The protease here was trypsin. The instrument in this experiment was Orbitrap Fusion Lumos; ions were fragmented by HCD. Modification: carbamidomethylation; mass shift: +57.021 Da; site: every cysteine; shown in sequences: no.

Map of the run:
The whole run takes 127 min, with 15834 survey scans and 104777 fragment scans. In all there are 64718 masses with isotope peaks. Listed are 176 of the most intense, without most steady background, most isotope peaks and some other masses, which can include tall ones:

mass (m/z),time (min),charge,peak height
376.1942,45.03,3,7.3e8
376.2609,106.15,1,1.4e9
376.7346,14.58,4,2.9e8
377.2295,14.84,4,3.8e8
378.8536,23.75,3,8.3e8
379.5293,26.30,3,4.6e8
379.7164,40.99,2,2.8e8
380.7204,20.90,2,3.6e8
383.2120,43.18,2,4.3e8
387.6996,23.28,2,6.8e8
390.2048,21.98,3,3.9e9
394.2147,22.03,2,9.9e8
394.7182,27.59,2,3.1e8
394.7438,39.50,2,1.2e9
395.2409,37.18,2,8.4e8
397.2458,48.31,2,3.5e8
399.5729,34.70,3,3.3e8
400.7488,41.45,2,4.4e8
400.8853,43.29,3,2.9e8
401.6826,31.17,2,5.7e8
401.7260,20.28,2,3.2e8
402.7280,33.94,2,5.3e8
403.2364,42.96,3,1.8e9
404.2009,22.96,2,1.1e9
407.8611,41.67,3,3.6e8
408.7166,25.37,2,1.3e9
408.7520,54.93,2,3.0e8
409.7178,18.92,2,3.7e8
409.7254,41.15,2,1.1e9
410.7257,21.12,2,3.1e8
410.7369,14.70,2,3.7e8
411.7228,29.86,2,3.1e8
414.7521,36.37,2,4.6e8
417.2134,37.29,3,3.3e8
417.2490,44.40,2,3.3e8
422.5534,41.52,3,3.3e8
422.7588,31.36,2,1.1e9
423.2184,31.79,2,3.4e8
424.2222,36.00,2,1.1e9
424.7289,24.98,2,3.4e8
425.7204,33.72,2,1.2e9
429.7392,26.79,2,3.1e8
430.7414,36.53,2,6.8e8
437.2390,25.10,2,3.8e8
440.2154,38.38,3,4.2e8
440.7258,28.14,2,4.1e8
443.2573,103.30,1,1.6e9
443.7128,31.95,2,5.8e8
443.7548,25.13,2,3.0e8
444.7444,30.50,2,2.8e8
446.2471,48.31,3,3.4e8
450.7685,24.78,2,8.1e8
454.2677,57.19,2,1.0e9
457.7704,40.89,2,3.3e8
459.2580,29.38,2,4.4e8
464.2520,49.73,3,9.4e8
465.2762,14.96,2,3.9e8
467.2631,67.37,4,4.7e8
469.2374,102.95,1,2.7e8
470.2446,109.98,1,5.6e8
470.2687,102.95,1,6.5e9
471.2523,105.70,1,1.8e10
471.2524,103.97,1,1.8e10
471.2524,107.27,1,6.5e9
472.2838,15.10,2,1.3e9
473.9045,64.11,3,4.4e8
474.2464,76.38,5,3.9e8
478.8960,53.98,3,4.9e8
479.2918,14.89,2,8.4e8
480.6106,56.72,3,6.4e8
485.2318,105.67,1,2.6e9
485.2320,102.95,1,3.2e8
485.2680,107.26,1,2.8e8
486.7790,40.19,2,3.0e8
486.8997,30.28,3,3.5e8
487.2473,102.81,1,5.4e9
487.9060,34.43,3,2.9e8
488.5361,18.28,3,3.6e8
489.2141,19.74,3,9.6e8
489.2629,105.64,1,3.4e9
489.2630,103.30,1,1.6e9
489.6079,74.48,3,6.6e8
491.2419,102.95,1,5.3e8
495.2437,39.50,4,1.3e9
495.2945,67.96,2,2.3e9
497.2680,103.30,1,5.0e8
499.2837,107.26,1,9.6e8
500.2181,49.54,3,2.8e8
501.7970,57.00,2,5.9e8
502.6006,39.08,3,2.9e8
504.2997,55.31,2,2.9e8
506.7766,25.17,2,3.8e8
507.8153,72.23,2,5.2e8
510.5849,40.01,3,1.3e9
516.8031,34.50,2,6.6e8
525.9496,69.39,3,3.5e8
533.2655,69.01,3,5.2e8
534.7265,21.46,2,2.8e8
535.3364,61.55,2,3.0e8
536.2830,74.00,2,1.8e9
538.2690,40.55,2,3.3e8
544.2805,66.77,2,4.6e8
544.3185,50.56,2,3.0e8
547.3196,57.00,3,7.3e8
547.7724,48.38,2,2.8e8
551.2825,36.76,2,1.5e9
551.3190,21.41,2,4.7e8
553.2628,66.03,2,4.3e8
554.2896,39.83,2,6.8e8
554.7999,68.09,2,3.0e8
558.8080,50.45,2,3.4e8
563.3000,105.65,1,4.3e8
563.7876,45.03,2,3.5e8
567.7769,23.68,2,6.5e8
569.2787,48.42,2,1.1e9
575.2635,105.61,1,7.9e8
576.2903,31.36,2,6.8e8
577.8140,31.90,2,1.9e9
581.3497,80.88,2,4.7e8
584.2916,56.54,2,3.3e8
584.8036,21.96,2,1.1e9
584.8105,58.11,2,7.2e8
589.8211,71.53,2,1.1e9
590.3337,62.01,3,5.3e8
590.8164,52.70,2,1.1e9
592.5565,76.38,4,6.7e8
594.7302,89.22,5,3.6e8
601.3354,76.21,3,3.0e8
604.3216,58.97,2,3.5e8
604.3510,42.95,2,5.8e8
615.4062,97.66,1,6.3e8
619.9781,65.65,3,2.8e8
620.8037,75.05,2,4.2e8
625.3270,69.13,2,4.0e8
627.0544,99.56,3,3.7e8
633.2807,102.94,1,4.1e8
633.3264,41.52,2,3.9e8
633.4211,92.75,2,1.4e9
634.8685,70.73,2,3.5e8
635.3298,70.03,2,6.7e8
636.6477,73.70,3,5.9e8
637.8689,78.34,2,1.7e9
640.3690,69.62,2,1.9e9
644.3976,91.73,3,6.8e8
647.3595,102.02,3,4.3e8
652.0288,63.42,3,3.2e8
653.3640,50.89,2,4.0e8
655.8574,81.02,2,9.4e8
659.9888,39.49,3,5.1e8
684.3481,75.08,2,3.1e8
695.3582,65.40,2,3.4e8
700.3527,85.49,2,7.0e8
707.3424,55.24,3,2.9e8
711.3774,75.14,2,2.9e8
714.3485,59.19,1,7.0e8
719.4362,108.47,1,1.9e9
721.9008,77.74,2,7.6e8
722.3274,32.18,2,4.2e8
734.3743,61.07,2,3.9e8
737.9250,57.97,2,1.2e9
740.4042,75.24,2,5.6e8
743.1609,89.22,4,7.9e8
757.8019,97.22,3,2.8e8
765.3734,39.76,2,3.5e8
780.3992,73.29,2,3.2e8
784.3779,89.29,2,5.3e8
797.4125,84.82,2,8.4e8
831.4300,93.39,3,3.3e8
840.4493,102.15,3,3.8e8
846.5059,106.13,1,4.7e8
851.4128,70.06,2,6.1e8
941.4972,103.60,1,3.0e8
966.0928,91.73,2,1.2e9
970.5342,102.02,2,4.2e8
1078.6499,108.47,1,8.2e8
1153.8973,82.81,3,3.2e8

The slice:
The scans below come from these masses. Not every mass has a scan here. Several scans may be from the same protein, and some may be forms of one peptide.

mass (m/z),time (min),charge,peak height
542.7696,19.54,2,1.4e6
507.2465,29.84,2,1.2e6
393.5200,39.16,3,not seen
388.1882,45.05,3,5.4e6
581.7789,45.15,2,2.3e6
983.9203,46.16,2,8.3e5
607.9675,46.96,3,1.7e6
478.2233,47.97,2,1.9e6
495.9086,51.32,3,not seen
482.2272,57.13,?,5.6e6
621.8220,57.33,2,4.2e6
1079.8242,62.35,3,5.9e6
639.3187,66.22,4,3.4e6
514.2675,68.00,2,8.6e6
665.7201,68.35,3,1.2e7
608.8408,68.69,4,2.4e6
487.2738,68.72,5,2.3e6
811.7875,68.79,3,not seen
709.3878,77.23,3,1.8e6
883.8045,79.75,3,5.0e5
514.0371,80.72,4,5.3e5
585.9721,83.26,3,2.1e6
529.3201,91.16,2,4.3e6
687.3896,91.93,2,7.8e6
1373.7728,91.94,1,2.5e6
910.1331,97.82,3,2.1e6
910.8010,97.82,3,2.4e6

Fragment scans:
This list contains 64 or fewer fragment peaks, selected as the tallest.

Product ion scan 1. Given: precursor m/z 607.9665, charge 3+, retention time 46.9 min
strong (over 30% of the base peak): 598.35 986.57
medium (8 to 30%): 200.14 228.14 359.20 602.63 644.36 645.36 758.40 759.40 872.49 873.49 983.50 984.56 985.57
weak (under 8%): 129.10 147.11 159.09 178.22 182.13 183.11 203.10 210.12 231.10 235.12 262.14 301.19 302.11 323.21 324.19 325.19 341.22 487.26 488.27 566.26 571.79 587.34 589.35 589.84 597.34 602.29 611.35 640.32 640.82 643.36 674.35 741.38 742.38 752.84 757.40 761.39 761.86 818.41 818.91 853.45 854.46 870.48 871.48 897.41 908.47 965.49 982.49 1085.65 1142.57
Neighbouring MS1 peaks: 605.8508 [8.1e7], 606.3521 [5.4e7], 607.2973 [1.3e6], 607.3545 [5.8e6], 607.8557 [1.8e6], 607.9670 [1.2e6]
Candidate: WDLQHPHPHPFEPGK (0.90)
What each peak is: y1-H2O = 129.10, y1 = 147.11, Imm-W = 159.09, y3 = 301.19, b2 = 302.11, b9-NH3 2+ = 566.26, y10 2+ = 571.79, p-NH3 3+ = 602.29, p-NH3 3+ M+1 = 602.63, y11 2+ = 640.32, y11 2+ M+1 = 640.82, y6 = 674.35, b12-NH3 2+ = 752.84, y14 2+ = 818.41, y14 2+ M+1 = 818.91, b7-NH3 = 897.41, y8 = 908.47, y10 = 1142.57

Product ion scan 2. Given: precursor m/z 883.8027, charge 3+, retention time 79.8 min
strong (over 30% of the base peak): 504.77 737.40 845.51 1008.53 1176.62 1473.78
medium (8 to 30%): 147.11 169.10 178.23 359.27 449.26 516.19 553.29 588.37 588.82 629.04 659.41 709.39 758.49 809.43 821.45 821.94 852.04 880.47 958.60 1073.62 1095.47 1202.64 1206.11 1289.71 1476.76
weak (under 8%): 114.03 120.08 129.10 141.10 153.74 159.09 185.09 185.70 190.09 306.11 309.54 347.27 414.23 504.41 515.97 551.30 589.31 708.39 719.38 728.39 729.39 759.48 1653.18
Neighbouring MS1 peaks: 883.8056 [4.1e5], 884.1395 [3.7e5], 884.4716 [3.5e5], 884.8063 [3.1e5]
Candidate: CLLAHLTAQPAPSSEDLSVATQIVK (0.99)
What each peak is: y1-H2O = 129.10, int(PA-CO) = 141.10, y1 = 147.11, int(PA) = 169.10, int(PS) = 185.09, y3 = 359.27, int(LTAQ) = 414.23, b9 2+ = 504.77, int(PSSED) = 516.19, b10 2+ = 553.29, y5 = 588.37, b11 2+ = 588.82, y6 = 659.41, b6 = 708.39, y14-H2O 2+ = 728.39, y14 2+ = 737.40, y7 = 758.49, b7 = 809.43, y16 2+ = 821.45, y8 = 845.51, b8 = 880.47, y9 = 958.60, b9 = 1008.53, y10 = 1073.62, b11 = 1176.62, y11 = 1202.64, y12 = 1289.71, y14 = 1473.78

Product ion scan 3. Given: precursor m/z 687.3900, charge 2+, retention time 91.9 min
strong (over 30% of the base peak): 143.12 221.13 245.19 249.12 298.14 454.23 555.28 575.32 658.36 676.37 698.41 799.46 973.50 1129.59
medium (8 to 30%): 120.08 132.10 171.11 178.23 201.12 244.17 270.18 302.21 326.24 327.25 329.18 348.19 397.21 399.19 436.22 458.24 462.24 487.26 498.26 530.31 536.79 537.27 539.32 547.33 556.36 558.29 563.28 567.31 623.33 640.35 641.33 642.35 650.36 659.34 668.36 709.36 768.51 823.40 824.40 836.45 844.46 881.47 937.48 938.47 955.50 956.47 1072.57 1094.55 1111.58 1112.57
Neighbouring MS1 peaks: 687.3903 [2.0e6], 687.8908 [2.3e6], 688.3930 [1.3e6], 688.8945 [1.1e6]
Candidate: TFVNITPAEVGIL (0.99)
What each peak is: Imm-F = 120.08, y1 = 132.10, int(GI-CO) = 143.12, int(GI) = 171.11, a2 = 221.13, y2 = 245.19, b2 = 249.12, int(VGI) = 270.18, int(PAE) = 298.14, y3 = 302.21, int(NIT) = 329.18, b3 = 348.19, int(PAEV) = 397.21, int(TPAE) = 399.19, int(PAEVG) = 454.23, b4 = 462.24, b5-NH3 = 558.29, int(PAEVGI) = 567.31, b5 = 575.32, b6-H2O = 658.36, b6-NH3 = 659.34, b6 = 676.37, y7 = 698.41, y8 = 799.46, b8 = 844.46, b9-H2O = 955.50, b9-NH3 = 956.47, b9 = 973.50, b10 = 1072.57, b11-H2O = 1111.58, b11-NH3 = 1112.57, b11 = 1129.59

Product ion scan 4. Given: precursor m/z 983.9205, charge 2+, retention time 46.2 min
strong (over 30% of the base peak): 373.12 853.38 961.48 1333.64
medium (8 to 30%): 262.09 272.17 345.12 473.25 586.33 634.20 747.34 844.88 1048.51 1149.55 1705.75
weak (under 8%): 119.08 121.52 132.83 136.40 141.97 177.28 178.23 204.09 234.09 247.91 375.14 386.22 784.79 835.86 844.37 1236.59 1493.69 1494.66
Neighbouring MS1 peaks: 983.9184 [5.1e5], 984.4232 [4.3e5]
Candidate: TCPDCPSTSPYDLSNPR (0.99)
What each peak is: a2 = 234.09, b2 = 262.09, y2 = 272.17, int(CPS) = 345.12, int(CPD) = 373.12, y3 = 386.22, y4 = 473.25, y5 = 586.33, b5 = 634.20, y13 2+ = 747.34, y15-H2O 2+ = 844.37, y15-NH3 2+ = 844.88, y15 2+ = 853.38, y8 = 961.48, y9 = 1048.51, y10 = 1149.55, y11 = 1236.59, y12 = 1333.64, y13 = 1493.69, y15 = 1705.75

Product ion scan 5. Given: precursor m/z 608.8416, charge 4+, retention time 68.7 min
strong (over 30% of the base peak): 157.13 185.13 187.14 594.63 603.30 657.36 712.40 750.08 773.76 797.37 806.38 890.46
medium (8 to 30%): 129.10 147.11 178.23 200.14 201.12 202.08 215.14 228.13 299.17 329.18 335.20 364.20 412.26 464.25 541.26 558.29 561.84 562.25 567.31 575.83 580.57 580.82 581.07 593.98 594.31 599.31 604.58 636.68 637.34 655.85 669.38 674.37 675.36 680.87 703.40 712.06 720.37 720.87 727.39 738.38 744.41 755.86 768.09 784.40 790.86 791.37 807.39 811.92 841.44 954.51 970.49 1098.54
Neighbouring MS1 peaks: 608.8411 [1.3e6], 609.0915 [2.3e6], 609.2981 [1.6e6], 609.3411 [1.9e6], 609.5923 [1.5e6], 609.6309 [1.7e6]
Candidate: IANLLKPDKEIVQEGDHMIIR (0.99)
What each peak is: a2 = 157.13, b2 = 185.13, int(NL-CO) = 200.14, int(NL) = 228.13, b3 = 299.17, y5 2+ = 335.20, b4 = 412.26, y9-NH3 2+ = 541.26, b10 2+ = 561.84, y20 4+ = 580.57, y20 4+ M+1 = 580.82, y20 4+ M+2 = 581.07, y15 3+ = 593.98, y15 3+ M+1 = 594.31, y10 2+ = 599.31, p-NH3 4+ = 604.58, y16 3+ = 636.68, y11 2+ = 655.85, y5 = 669.38, y17 3+ = 674.37, y18 3+ = 712.06, y18 3+ M+1 = 712.40, y12 2+ = 720.37, y12 2+ M+1 = 720.87, y19 3+ = 750.08, y20 3+ = 773.76, y7 = 841.44, y15 2+ = 890.46, y16 2+ = 954.51, y8 = 970.49, y9 = 1098.54

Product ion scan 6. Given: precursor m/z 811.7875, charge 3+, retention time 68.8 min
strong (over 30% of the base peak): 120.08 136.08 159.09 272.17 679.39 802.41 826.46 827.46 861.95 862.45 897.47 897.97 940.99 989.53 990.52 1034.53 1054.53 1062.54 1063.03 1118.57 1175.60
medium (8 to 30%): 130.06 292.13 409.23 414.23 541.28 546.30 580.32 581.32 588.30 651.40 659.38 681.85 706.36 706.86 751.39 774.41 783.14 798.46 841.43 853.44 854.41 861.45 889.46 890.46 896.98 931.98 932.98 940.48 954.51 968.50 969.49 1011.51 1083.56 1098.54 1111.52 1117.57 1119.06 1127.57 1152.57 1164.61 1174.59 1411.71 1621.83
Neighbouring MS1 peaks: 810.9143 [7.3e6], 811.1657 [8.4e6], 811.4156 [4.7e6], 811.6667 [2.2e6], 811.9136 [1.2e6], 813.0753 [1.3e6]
Candidate: IANLLKPDKEIVQEGDHMIIR via the M+1 peak (0.60)
What each peak is: b12-NH3 2+ = 659.38, y7 = 841.43, y15 2+ = 890.46, y16 2+ = 954.51, y9 = 1098.54

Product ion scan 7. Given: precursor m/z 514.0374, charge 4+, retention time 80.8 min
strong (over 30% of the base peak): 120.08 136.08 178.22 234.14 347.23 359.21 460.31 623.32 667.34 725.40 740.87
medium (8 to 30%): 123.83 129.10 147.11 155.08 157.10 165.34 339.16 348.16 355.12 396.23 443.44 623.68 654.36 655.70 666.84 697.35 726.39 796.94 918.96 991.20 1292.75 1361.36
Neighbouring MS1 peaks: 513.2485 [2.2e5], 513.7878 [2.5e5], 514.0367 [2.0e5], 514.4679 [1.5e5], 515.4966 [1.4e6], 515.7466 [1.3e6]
Candidate: SPYIDKITHYNFLILSK via the M+1 peak (0.90)
What each peak is: Imm-F = 120.08, y1-H2O = 129.10, Imm-Y = 136.08, y1 = 147.11, a2 = 157.10, y2 = 234.14, y3 = 347.23, b3 = 348.16, y4 = 460.31, y16 3+ = 655.70, b11 2+ = 666.84, b11 2+ M+1 = 667.34

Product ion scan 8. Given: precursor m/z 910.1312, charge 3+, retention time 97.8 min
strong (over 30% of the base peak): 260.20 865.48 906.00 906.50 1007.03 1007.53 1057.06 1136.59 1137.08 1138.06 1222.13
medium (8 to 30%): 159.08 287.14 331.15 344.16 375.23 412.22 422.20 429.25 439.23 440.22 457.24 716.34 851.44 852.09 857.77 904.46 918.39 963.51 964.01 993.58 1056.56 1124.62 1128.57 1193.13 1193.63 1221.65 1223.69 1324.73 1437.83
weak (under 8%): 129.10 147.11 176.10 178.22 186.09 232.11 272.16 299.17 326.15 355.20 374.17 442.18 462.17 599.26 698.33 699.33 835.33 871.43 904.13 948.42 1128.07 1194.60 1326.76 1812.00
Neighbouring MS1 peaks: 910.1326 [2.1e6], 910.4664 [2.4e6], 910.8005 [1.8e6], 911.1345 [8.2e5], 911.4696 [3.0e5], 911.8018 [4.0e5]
Candidate: TGQGLCVSDPFELTVMKPFFVDLK (0.99)
What each peak is: y1-H2O = 129.10, y1 = 147.11, b2 = 159.08, int(GQ) = 186.09, y2 = 260.20, b3 = 287.14, int(QGL) = 299.17, b4-H2O = 326.15, int(GLC) = 331.15, b4 = 344.16, int(PFE) = 374.17, y3 = 375.23, a5 = 429.25, b5-H2O = 439.23, b5-NH3 = 440.22, b5 = 457.24, int(CVSD) = 462.17, b6-H2O = 599.26, b7-H2O = 698.33, b7-NH3 = 699.33, b7 = 716.34, y7 = 865.48, p-H2O 3+ = 904.13, p-NH3 3+ = 904.46, y15 2+ = 906.00, y15 2+ M+1 = 906.50, b9 = 918.39, y16 2+ = 963.51, y16 2+ M+1 = 964.01, y8 = 993.58, y17 2+ = 1007.03, y17 2+ M+1 = 1007.53, y18 2+ = 1056.56, y18 2+ M+1 = 1057.06, y9 = 1124.62, y19-NH3 2+ = 1128.07, y19-NH3 2+ M+1 = 1128.57, y19 2+ = 1136.59, y19 2+ M+1 = 1137.08, y20 2+ = 1193.13, y20 2+ M+1 = 1193.63, y21 2+ = 1221.65, y10 = 1223.69, y11 = 1324.73, y12 = 1437.83

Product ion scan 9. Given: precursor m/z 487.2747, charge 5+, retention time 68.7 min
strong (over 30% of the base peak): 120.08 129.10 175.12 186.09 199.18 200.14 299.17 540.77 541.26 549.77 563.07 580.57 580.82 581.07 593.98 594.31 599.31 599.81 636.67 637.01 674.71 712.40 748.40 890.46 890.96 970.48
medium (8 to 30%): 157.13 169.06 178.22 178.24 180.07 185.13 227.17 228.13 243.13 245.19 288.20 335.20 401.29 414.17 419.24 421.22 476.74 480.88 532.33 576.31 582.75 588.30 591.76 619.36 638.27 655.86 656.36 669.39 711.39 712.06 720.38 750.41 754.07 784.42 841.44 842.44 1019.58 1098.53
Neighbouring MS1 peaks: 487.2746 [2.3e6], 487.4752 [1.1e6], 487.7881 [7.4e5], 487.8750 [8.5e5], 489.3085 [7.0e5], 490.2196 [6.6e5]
The same neutral mass as scan 5, in a different charge state and at about the same time. Recurring here: that scan's y9, y10 2+, y11 2+, y12 2+, y15 2+, y15 3+, y16 3+ and y18 3+.
Candidate: IANLLKPDKEIVQEGDHMIIR (0.99)
What each peak is: a2 = 157.13, y1 = 175.12, b2 = 185.13, y2 = 288.20, b3 = 299.17, y5 2+ = 335.20, y3 = 401.29, y7 2+ = 421.22, y8-H2O 2+ = 476.74, y4 = 532.33, y9-H2O 2+ = 540.77, y9-NH3 2+ = 541.26, y9 2+ = 549.77, y15 3+ = 593.98, y15 3+ M+1 = 594.31, y10 2+ = 599.31, y16 3+ = 636.67, y16 3+ M+1 = 637.01, y11 2+ = 655.86, y11 2+ M+1 = 656.36, y5 = 669.39, y18 3+ = 712.06, y12 2+ = 720.38, y6 = 784.42, y7 = 841.44, y7 M+1 = 842.44, y15 2+ = 890.46, y15 2+ M+1 = 890.96, y8 = 970.48, y9 = 1098.53

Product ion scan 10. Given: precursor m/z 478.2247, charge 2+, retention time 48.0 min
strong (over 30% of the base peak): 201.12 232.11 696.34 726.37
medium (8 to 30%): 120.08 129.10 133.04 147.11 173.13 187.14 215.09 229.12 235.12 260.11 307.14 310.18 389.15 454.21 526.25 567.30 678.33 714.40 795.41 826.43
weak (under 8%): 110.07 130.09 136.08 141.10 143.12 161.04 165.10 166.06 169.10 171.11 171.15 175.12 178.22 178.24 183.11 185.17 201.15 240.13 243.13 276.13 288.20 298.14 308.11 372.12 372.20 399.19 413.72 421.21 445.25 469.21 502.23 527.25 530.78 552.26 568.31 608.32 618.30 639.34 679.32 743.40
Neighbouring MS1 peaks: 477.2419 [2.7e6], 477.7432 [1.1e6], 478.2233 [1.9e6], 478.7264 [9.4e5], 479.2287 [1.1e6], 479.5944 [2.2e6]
Candidate: CVEIFCK (0.99)
What each peak is: Imm-F = 120.08, y1-H2O = 129.10, y1-NH3 = 130.09, a1 = 133.04, y1 = 147.11, a2 = 232.11, b2 = 260.11, y2 = 307.14, b3 = 389.15, y3 = 454.21, p-H2O 2+ = 469.21, b4 = 502.23, y4 = 567.30, y5-H2O = 678.33, y5 = 696.34, y6 = 795.41

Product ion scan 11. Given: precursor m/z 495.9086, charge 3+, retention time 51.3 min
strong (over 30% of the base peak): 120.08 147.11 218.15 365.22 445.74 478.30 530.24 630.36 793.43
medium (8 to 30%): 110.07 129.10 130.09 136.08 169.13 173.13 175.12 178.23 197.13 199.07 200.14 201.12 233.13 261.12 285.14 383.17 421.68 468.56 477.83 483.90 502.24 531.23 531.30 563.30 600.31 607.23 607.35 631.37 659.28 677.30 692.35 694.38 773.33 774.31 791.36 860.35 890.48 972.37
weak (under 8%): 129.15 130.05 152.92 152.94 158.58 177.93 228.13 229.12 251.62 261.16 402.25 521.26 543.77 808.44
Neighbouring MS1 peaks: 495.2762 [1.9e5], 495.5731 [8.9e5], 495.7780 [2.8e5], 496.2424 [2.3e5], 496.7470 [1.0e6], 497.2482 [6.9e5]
Candidate: EDRFENSELFAK via the M+1 peak (0.99)
What each peak is: Imm-F = 120.08, y1-H2O = 129.10, y1-NH3 = 130.09, y1 = 147.11, y2-H2O = 200.14, y2-NH3 = 201.12, y2 = 218.15, int(LF) = 261.16, y3 = 365.22, b3-H2O = 383.17, y4 = 478.30, b4-H2O = 530.24, b4-NH3 = 531.23, y5 = 607.35, b5-H2O = 659.28, b5 = 677.30, y6 = 694.38, b6-H2O = 773.33, b6-NH3 = 774.31, b7-H2O = 860.35

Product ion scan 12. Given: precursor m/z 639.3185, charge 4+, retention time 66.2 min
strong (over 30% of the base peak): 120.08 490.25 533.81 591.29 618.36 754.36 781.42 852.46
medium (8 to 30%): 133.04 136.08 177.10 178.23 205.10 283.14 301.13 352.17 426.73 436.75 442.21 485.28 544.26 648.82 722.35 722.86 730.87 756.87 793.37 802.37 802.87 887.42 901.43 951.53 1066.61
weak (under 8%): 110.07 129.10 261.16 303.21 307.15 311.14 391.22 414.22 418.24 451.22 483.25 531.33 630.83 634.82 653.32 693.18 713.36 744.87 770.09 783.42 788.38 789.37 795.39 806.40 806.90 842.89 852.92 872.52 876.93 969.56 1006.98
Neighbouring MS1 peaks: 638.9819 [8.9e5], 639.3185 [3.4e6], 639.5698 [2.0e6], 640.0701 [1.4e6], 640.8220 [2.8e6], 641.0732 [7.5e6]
Candidate: HYLKPYYTTEFCVAYSLDRK (0.99)
What each peak is: Imm-H = 110.07, Imm-F = 120.08, y1-H2O = 129.10, Imm-C(cam) = 133.04, Imm-Y = 136.08, b2 = 301.13, y2 = 303.21, y6 2+ = 391.22, b3 = 414.22, y3 = 418.24, y7 2+ = 426.73, b7 2+ = 483.25, y4 = 531.33, y5 = 618.36, p-H2O 4+ = 634.82, b10 2+ = 648.82, b11 2+ = 722.35, b11 2+ M+1 = 722.86, y12 2+ = 744.87, y6 = 781.42, b12-H2O 2+ = 793.37, y13 2+ = 795.39, b12 2+ = 802.37, b12 2+ M+1 = 802.87, y19 3+ = 806.40, b13-H2O 2+ = 842.89, y7 = 852.46, y14 2+ = 876.93, b14 2+ = 887.42, y8 = 951.53, y16 2+ = 1006.98

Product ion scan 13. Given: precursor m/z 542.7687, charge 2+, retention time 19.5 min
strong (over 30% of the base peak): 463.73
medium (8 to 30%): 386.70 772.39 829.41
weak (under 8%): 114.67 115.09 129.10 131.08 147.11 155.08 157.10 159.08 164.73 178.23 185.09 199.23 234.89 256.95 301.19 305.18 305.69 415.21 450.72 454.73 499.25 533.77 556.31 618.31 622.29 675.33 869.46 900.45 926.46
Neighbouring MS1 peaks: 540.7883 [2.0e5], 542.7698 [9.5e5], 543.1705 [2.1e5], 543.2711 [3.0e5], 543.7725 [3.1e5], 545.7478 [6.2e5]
Candidate: SAPGPGPTDASK (0.99)
What each peak is: y1-H2O = 129.10, a2 = 131.08, y1 = 147.11, int(PG) = 155.08, b2 = 159.08, y3 = 305.18, y8 2+ = 386.70, y9 2+ = 415.21, y10-H2O 2+ = 454.73, y10 2+ = 463.73, y11 2+ = 499.25, p-H2O 2+ = 533.77, y6 = 618.31, y7 = 675.33, y8 = 772.39, y9 = 829.41, y10 = 926.46

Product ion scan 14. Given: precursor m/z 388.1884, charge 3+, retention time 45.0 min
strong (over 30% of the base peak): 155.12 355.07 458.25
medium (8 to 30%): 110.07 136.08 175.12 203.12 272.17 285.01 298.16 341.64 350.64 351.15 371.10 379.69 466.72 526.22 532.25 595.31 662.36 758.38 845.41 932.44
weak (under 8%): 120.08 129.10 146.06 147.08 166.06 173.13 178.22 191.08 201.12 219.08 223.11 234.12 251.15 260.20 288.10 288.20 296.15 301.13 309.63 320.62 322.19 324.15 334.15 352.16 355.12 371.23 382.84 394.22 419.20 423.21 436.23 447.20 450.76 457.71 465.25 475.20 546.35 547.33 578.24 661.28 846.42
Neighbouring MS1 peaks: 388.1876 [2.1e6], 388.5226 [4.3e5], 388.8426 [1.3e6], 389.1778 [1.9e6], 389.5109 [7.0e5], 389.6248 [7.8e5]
Candidate: VMSSYHWPR (0.99)
What each peak is: Imm-H = 110.07, Imm-Y = 136.08, y1 = 175.12, int(MS-CO) = 191.08, a2 = 203.12, int(MS) = 219.08, y2 = 272.17, int(HW-CO) = 296.15, y4 2+ = 298.16, int(YH) = 301.13, int(HW) = 324.15, y5 2+ = 379.69, y6 2+ = 423.21, y3 = 458.25, y7 2+ = 466.72, int(SSYH) = 475.20, y8 2+ = 532.25, y4 = 595.31, y5 = 758.38, y6 = 845.41, y7 = 932.44

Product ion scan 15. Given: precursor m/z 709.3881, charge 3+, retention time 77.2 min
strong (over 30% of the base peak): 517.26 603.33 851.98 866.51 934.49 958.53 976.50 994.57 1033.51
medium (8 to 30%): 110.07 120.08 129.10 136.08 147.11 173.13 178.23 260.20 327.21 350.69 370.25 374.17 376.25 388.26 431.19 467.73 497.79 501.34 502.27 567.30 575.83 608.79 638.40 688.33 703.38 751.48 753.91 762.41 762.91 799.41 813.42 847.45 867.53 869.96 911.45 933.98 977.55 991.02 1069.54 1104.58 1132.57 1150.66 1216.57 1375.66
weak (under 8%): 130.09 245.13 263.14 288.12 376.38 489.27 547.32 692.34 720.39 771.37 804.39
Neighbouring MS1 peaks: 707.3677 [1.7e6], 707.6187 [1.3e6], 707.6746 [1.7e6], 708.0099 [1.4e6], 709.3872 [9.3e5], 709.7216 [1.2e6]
Candidate: FREAVPFEGVQDLHIQIK (0.99)
What each peak is: Imm-H = 110.07, Imm-F = 120.08, y1-H2O = 129.10, y1-NH3 = 130.09, y1 = 147.11, int(PF) = 245.13, y2 = 260.20, b6 2+ = 350.69, y3-H2O = 370.25, int(PFE) = 374.17, y6 2+ = 376.25, y3 = 388.26, int(PFEG) = 431.19, y8-NH3 2+ = 489.27, y8 2+ = 497.79, y4 = 501.34, b9 2+ = 517.26, y9 2+ = 547.32, y10 2+ = 575.83, b5 = 603.33, y5 = 638.40, b12 2+ = 688.33, p-H2O 3+ = 703.38, y6 = 751.48, y13-NH3 2+ = 753.91, y13 2+ = 762.41, y13 2+ M+1 = 762.91, b7 = 847.45, y7 = 866.51, b16 2+ = 933.98, b16 2+ M+1 = 934.49, b8 = 976.50, y8-NH3 = 977.55, y8 = 994.57, b9 = 1033.51, a10 = 1104.58, b10 = 1132.57, y10 = 1150.66, b12 = 1375.66

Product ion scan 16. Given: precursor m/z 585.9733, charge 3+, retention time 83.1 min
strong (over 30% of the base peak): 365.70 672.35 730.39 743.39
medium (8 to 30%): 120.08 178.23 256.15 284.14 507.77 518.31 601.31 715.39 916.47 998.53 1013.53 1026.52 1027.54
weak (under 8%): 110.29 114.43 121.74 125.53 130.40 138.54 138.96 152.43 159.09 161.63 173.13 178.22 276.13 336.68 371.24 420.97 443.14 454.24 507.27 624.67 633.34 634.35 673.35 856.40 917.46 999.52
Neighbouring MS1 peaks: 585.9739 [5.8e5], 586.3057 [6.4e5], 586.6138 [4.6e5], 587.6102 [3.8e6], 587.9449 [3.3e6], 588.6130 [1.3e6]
Candidate: RAPEFAAPWPDFVPR (0.99)
What each peak is: Imm-F = 120.08, Imm-W = 159.09, int(PW-CO) = 256.15, int(PW) = 284.14, b6 2+ = 336.68, y6 2+ = 365.70, y3 = 371.24, b4 = 454.24, y8 2+ = 507.27, y8 2+ M+1 = 507.77, y4 = 518.31, b5 = 601.31, y5 = 633.34, b6 = 672.35, y6 = 730.39, b7 = 743.39, y7 = 916.47, a9 = 998.53, y8 = 1013.53, b9 = 1026.52

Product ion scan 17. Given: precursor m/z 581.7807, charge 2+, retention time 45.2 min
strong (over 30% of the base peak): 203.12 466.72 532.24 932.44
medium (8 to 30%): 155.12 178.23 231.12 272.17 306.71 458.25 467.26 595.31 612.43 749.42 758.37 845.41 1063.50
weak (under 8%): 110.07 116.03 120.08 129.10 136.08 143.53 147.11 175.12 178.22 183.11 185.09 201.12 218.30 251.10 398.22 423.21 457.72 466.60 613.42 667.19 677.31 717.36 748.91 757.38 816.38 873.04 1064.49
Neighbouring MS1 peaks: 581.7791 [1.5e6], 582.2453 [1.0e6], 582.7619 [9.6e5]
The same neutral mass as scan 14, at another charge and at about the same time. Recurring here: scan 14's y3, y4, y5, y6, y6 2+, y7, y7 2+ and y8 2+.
Candidate: VMSSYHWPR (0.99)
What each peak is: Imm-H = 110.07, Imm-Y = 136.08, y1 = 175.12, a2 = 203.12, b2 = 231.12, int(SY) = 251.10, y2 = 272.17, y6 2+ = 423.21, y7-H2O 2+ = 457.72, y3 = 458.25, y7 2+ = 466.72, y8 2+ = 532.24, y4 = 595.31, y5 = 758.37, y6 = 845.41, y7 = 932.44, y8 = 1063.50

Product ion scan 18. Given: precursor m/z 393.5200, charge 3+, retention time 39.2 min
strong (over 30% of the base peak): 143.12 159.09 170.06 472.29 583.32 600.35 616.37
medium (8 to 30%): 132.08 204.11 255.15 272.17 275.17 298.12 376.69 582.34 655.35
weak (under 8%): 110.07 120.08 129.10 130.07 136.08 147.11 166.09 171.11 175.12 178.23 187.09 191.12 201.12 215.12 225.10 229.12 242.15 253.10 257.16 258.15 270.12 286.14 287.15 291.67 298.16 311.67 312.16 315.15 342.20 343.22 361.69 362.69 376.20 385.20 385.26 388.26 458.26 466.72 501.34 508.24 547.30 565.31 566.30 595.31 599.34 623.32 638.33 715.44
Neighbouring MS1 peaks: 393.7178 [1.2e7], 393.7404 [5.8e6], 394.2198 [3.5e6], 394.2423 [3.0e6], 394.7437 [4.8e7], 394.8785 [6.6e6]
Compared with scan 17, the neutral mass is about 15.99 Da heavier. Shared peaks include scan 17's y1, y2, y3, y4 and y7 2+.
Candidate: VM(+15.99)SSYHWPR (0.99)
What each peak is: Imm-H = 110.07, Imm-Y = 136.08, Imm-W = 159.09, y1 = 175.12, y2-NH3 = 255.15, y2 = 272.17, y4 2+ = 298.16, y3 = 458.26, y7 2+ = 466.72, y4 = 595.31

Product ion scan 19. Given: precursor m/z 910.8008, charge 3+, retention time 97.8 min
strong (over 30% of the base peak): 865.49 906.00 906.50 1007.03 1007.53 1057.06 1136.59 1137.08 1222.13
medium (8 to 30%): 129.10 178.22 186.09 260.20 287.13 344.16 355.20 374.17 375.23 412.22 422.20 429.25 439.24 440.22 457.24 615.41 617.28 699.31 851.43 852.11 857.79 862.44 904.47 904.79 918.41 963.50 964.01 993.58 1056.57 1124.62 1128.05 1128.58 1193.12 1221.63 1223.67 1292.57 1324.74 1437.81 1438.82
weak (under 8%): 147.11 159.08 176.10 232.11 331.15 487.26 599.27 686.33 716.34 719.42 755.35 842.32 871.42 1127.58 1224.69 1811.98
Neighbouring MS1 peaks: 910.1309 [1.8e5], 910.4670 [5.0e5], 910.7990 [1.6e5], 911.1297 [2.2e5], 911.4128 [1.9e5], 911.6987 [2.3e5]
Candidate: TGQGLCVSDPFELTVMKPFFVDLK via the M+2 peak (0.99)
What each peak is: y1-H2O = 129.10, y1 = 147.11, b2 = 159.08, int(GQ) = 186.09, y2 = 260.20, b3 = 287.13, int(GLC) = 331.15, b4 = 344.16, int(PFE) = 374.17, y3 = 375.23, a5 = 429.25, b5-H2O = 439.24, b5-NH3 = 440.22, b5 = 457.24, b6-H2O = 599.27, b6 = 617.28, b7-NH3 = 699.31, b7 = 716.34, y12 2+ = 719.42, y7 = 865.49, p-NH3 3+ = 904.47, y15 2+ = 906.00, y15 2+ M+1 = 906.50, b9 = 918.41, y16 2+ = 963.50, y16 2+ M+1 = 964.01, y8 = 993.58, y17 2+ = 1007.03, y18 2+ = 1056.57, y18 2+ M+1 = 1057.06, y9 = 1124.62, y19-H2O 2+ = 1127.58, b20 2+ = 1128.05, y19 2+ = 1136.59, y19 2+ M+1 = 1137.08, y20 2+ = 1193.12, y21 2+ = 1221.63, y21 2+ M+1 = 1222.13, y11 = 1324.74, y12 = 1437.81, y12 M+1 = 1438.82

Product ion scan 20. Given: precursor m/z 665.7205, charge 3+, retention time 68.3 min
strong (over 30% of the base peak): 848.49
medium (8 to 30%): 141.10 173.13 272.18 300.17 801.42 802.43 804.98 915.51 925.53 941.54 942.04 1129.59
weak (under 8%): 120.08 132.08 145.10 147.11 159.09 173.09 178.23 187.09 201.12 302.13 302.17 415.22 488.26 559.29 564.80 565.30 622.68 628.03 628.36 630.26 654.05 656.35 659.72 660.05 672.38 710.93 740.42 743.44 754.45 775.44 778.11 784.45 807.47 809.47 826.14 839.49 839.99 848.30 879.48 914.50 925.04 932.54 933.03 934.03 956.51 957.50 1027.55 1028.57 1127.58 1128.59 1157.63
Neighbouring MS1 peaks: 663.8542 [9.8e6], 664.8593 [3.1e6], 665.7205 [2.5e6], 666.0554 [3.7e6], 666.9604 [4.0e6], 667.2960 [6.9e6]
Candidate: LWSTSLRPELVRPALEK (0.90)
What each peak is: y1 = 147.11, Imm-W = 159.09, int(SL-CO) = 173.13, int(SL) = 201.12, a2 = 272.18, b2 = 300.17, int(TSL) = 302.17, y16 3+ = 628.03, y16 3+ M+1 = 628.36, p-H2O 3+ = 659.72, p-NH3 3+ = 660.05, y12 2+ = 710.93, y13 2+ = 754.45, y14 2+ = 804.98, y15-H2O 2+ = 839.49, y15-NH3 2+ = 839.99, y15 2+ = 848.49, b16 2+ = 925.04, y16-H2O 2+ = 932.54, y16-NH3 2+ = 933.03, b8 = 941.54

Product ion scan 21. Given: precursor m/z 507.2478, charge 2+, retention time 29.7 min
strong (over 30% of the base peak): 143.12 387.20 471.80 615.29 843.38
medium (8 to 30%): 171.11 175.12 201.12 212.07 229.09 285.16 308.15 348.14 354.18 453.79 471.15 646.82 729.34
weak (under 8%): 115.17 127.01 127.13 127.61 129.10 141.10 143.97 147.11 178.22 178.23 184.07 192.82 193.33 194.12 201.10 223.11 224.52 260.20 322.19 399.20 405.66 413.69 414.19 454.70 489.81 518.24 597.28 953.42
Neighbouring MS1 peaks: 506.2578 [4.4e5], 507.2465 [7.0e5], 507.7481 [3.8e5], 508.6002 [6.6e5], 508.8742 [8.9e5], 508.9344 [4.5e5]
Candidate: AVNNPMPDR (0.99)
What each peak is: a2 = 143.12, b2 = 171.11, y1 = 175.12, int(NN-CO) = 201.10, int(NN) = 229.09, b3 = 285.16, y5 2+ = 308.15, y3 = 387.20, b4 = 399.20, y4 = 518.24, y5-H2O = 597.28, y5 = 615.29, y6 = 729.34, y7 = 843.38

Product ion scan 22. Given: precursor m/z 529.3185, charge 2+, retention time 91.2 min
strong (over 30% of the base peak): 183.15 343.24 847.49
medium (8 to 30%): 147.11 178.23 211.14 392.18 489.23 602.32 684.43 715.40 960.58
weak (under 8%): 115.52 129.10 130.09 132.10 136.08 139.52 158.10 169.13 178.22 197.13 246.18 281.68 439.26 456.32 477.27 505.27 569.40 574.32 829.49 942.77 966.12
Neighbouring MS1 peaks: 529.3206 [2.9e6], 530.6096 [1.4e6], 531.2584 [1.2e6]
Candidate: PIYDLIPVK (0.99)
What each peak is: y1-H2O = 129.10, y1-NH3 = 130.09, Imm-Y = 136.08, y1 = 147.11, int(PV-CO) = 169.13, a2 = 183.15, int(PV) = 197.13, b2 = 211.14, y2 = 246.18, y3 = 343.24, int(IYD) = 392.18, y4 = 456.32, b4 = 489.23, int(IYDL) = 505.27, y5 = 569.40, a5 = 574.32, b5 = 602.32, y6 = 684.43, b6 = 715.40, y7-H2O = 829.49, y7 = 847.49, y8 = 960.58

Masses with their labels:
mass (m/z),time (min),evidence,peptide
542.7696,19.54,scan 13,SAPGPGPTDASK
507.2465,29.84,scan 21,AVNNPMPDR
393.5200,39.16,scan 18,VM(+15.99)SSYHWPR
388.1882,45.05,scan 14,VMSSYHWPR
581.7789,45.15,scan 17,VMSSYHWPR
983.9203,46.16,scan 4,TCPDCPSTSPYDLSNPR
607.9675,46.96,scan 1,WDLQHPHPHPFEPGK
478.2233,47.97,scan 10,CVEIFCK
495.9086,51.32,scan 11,EDRFENSELFAK via the M+1 peak
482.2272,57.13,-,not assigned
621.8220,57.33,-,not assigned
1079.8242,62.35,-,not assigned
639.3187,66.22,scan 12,HYLKPYYTTEFCVAYSLDRK
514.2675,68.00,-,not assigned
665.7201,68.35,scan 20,LWSTSLRPELVRPALEK
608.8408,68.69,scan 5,IANLLKPDKEIVQEGDHMIIR
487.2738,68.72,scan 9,IANLLKPDKEIVQEGDHMIIR
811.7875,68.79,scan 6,IANLLKPDKEIVQEGDHMIIR via the M+1 peak (uncertain)
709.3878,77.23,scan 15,FREAVPFEGVQDLHIQIK
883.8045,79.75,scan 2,CLLAHLTAQPAPSSEDLSVATQIVK
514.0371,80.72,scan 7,SPYIDKITHYNFLILSK via the M+1 peak
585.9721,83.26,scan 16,RAPEFAAPWPDFVPR
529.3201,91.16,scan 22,PIYDLIPVK
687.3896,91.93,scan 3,TFVNITPAEVGIL
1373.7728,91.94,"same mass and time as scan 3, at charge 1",TFVNITPAEVGIL
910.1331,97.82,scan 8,TGQGLCVSDPFELTVMKPFFVDLK
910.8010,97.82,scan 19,TGQGLCVSDPFELTVMKPFFVDLK via the M+2 peak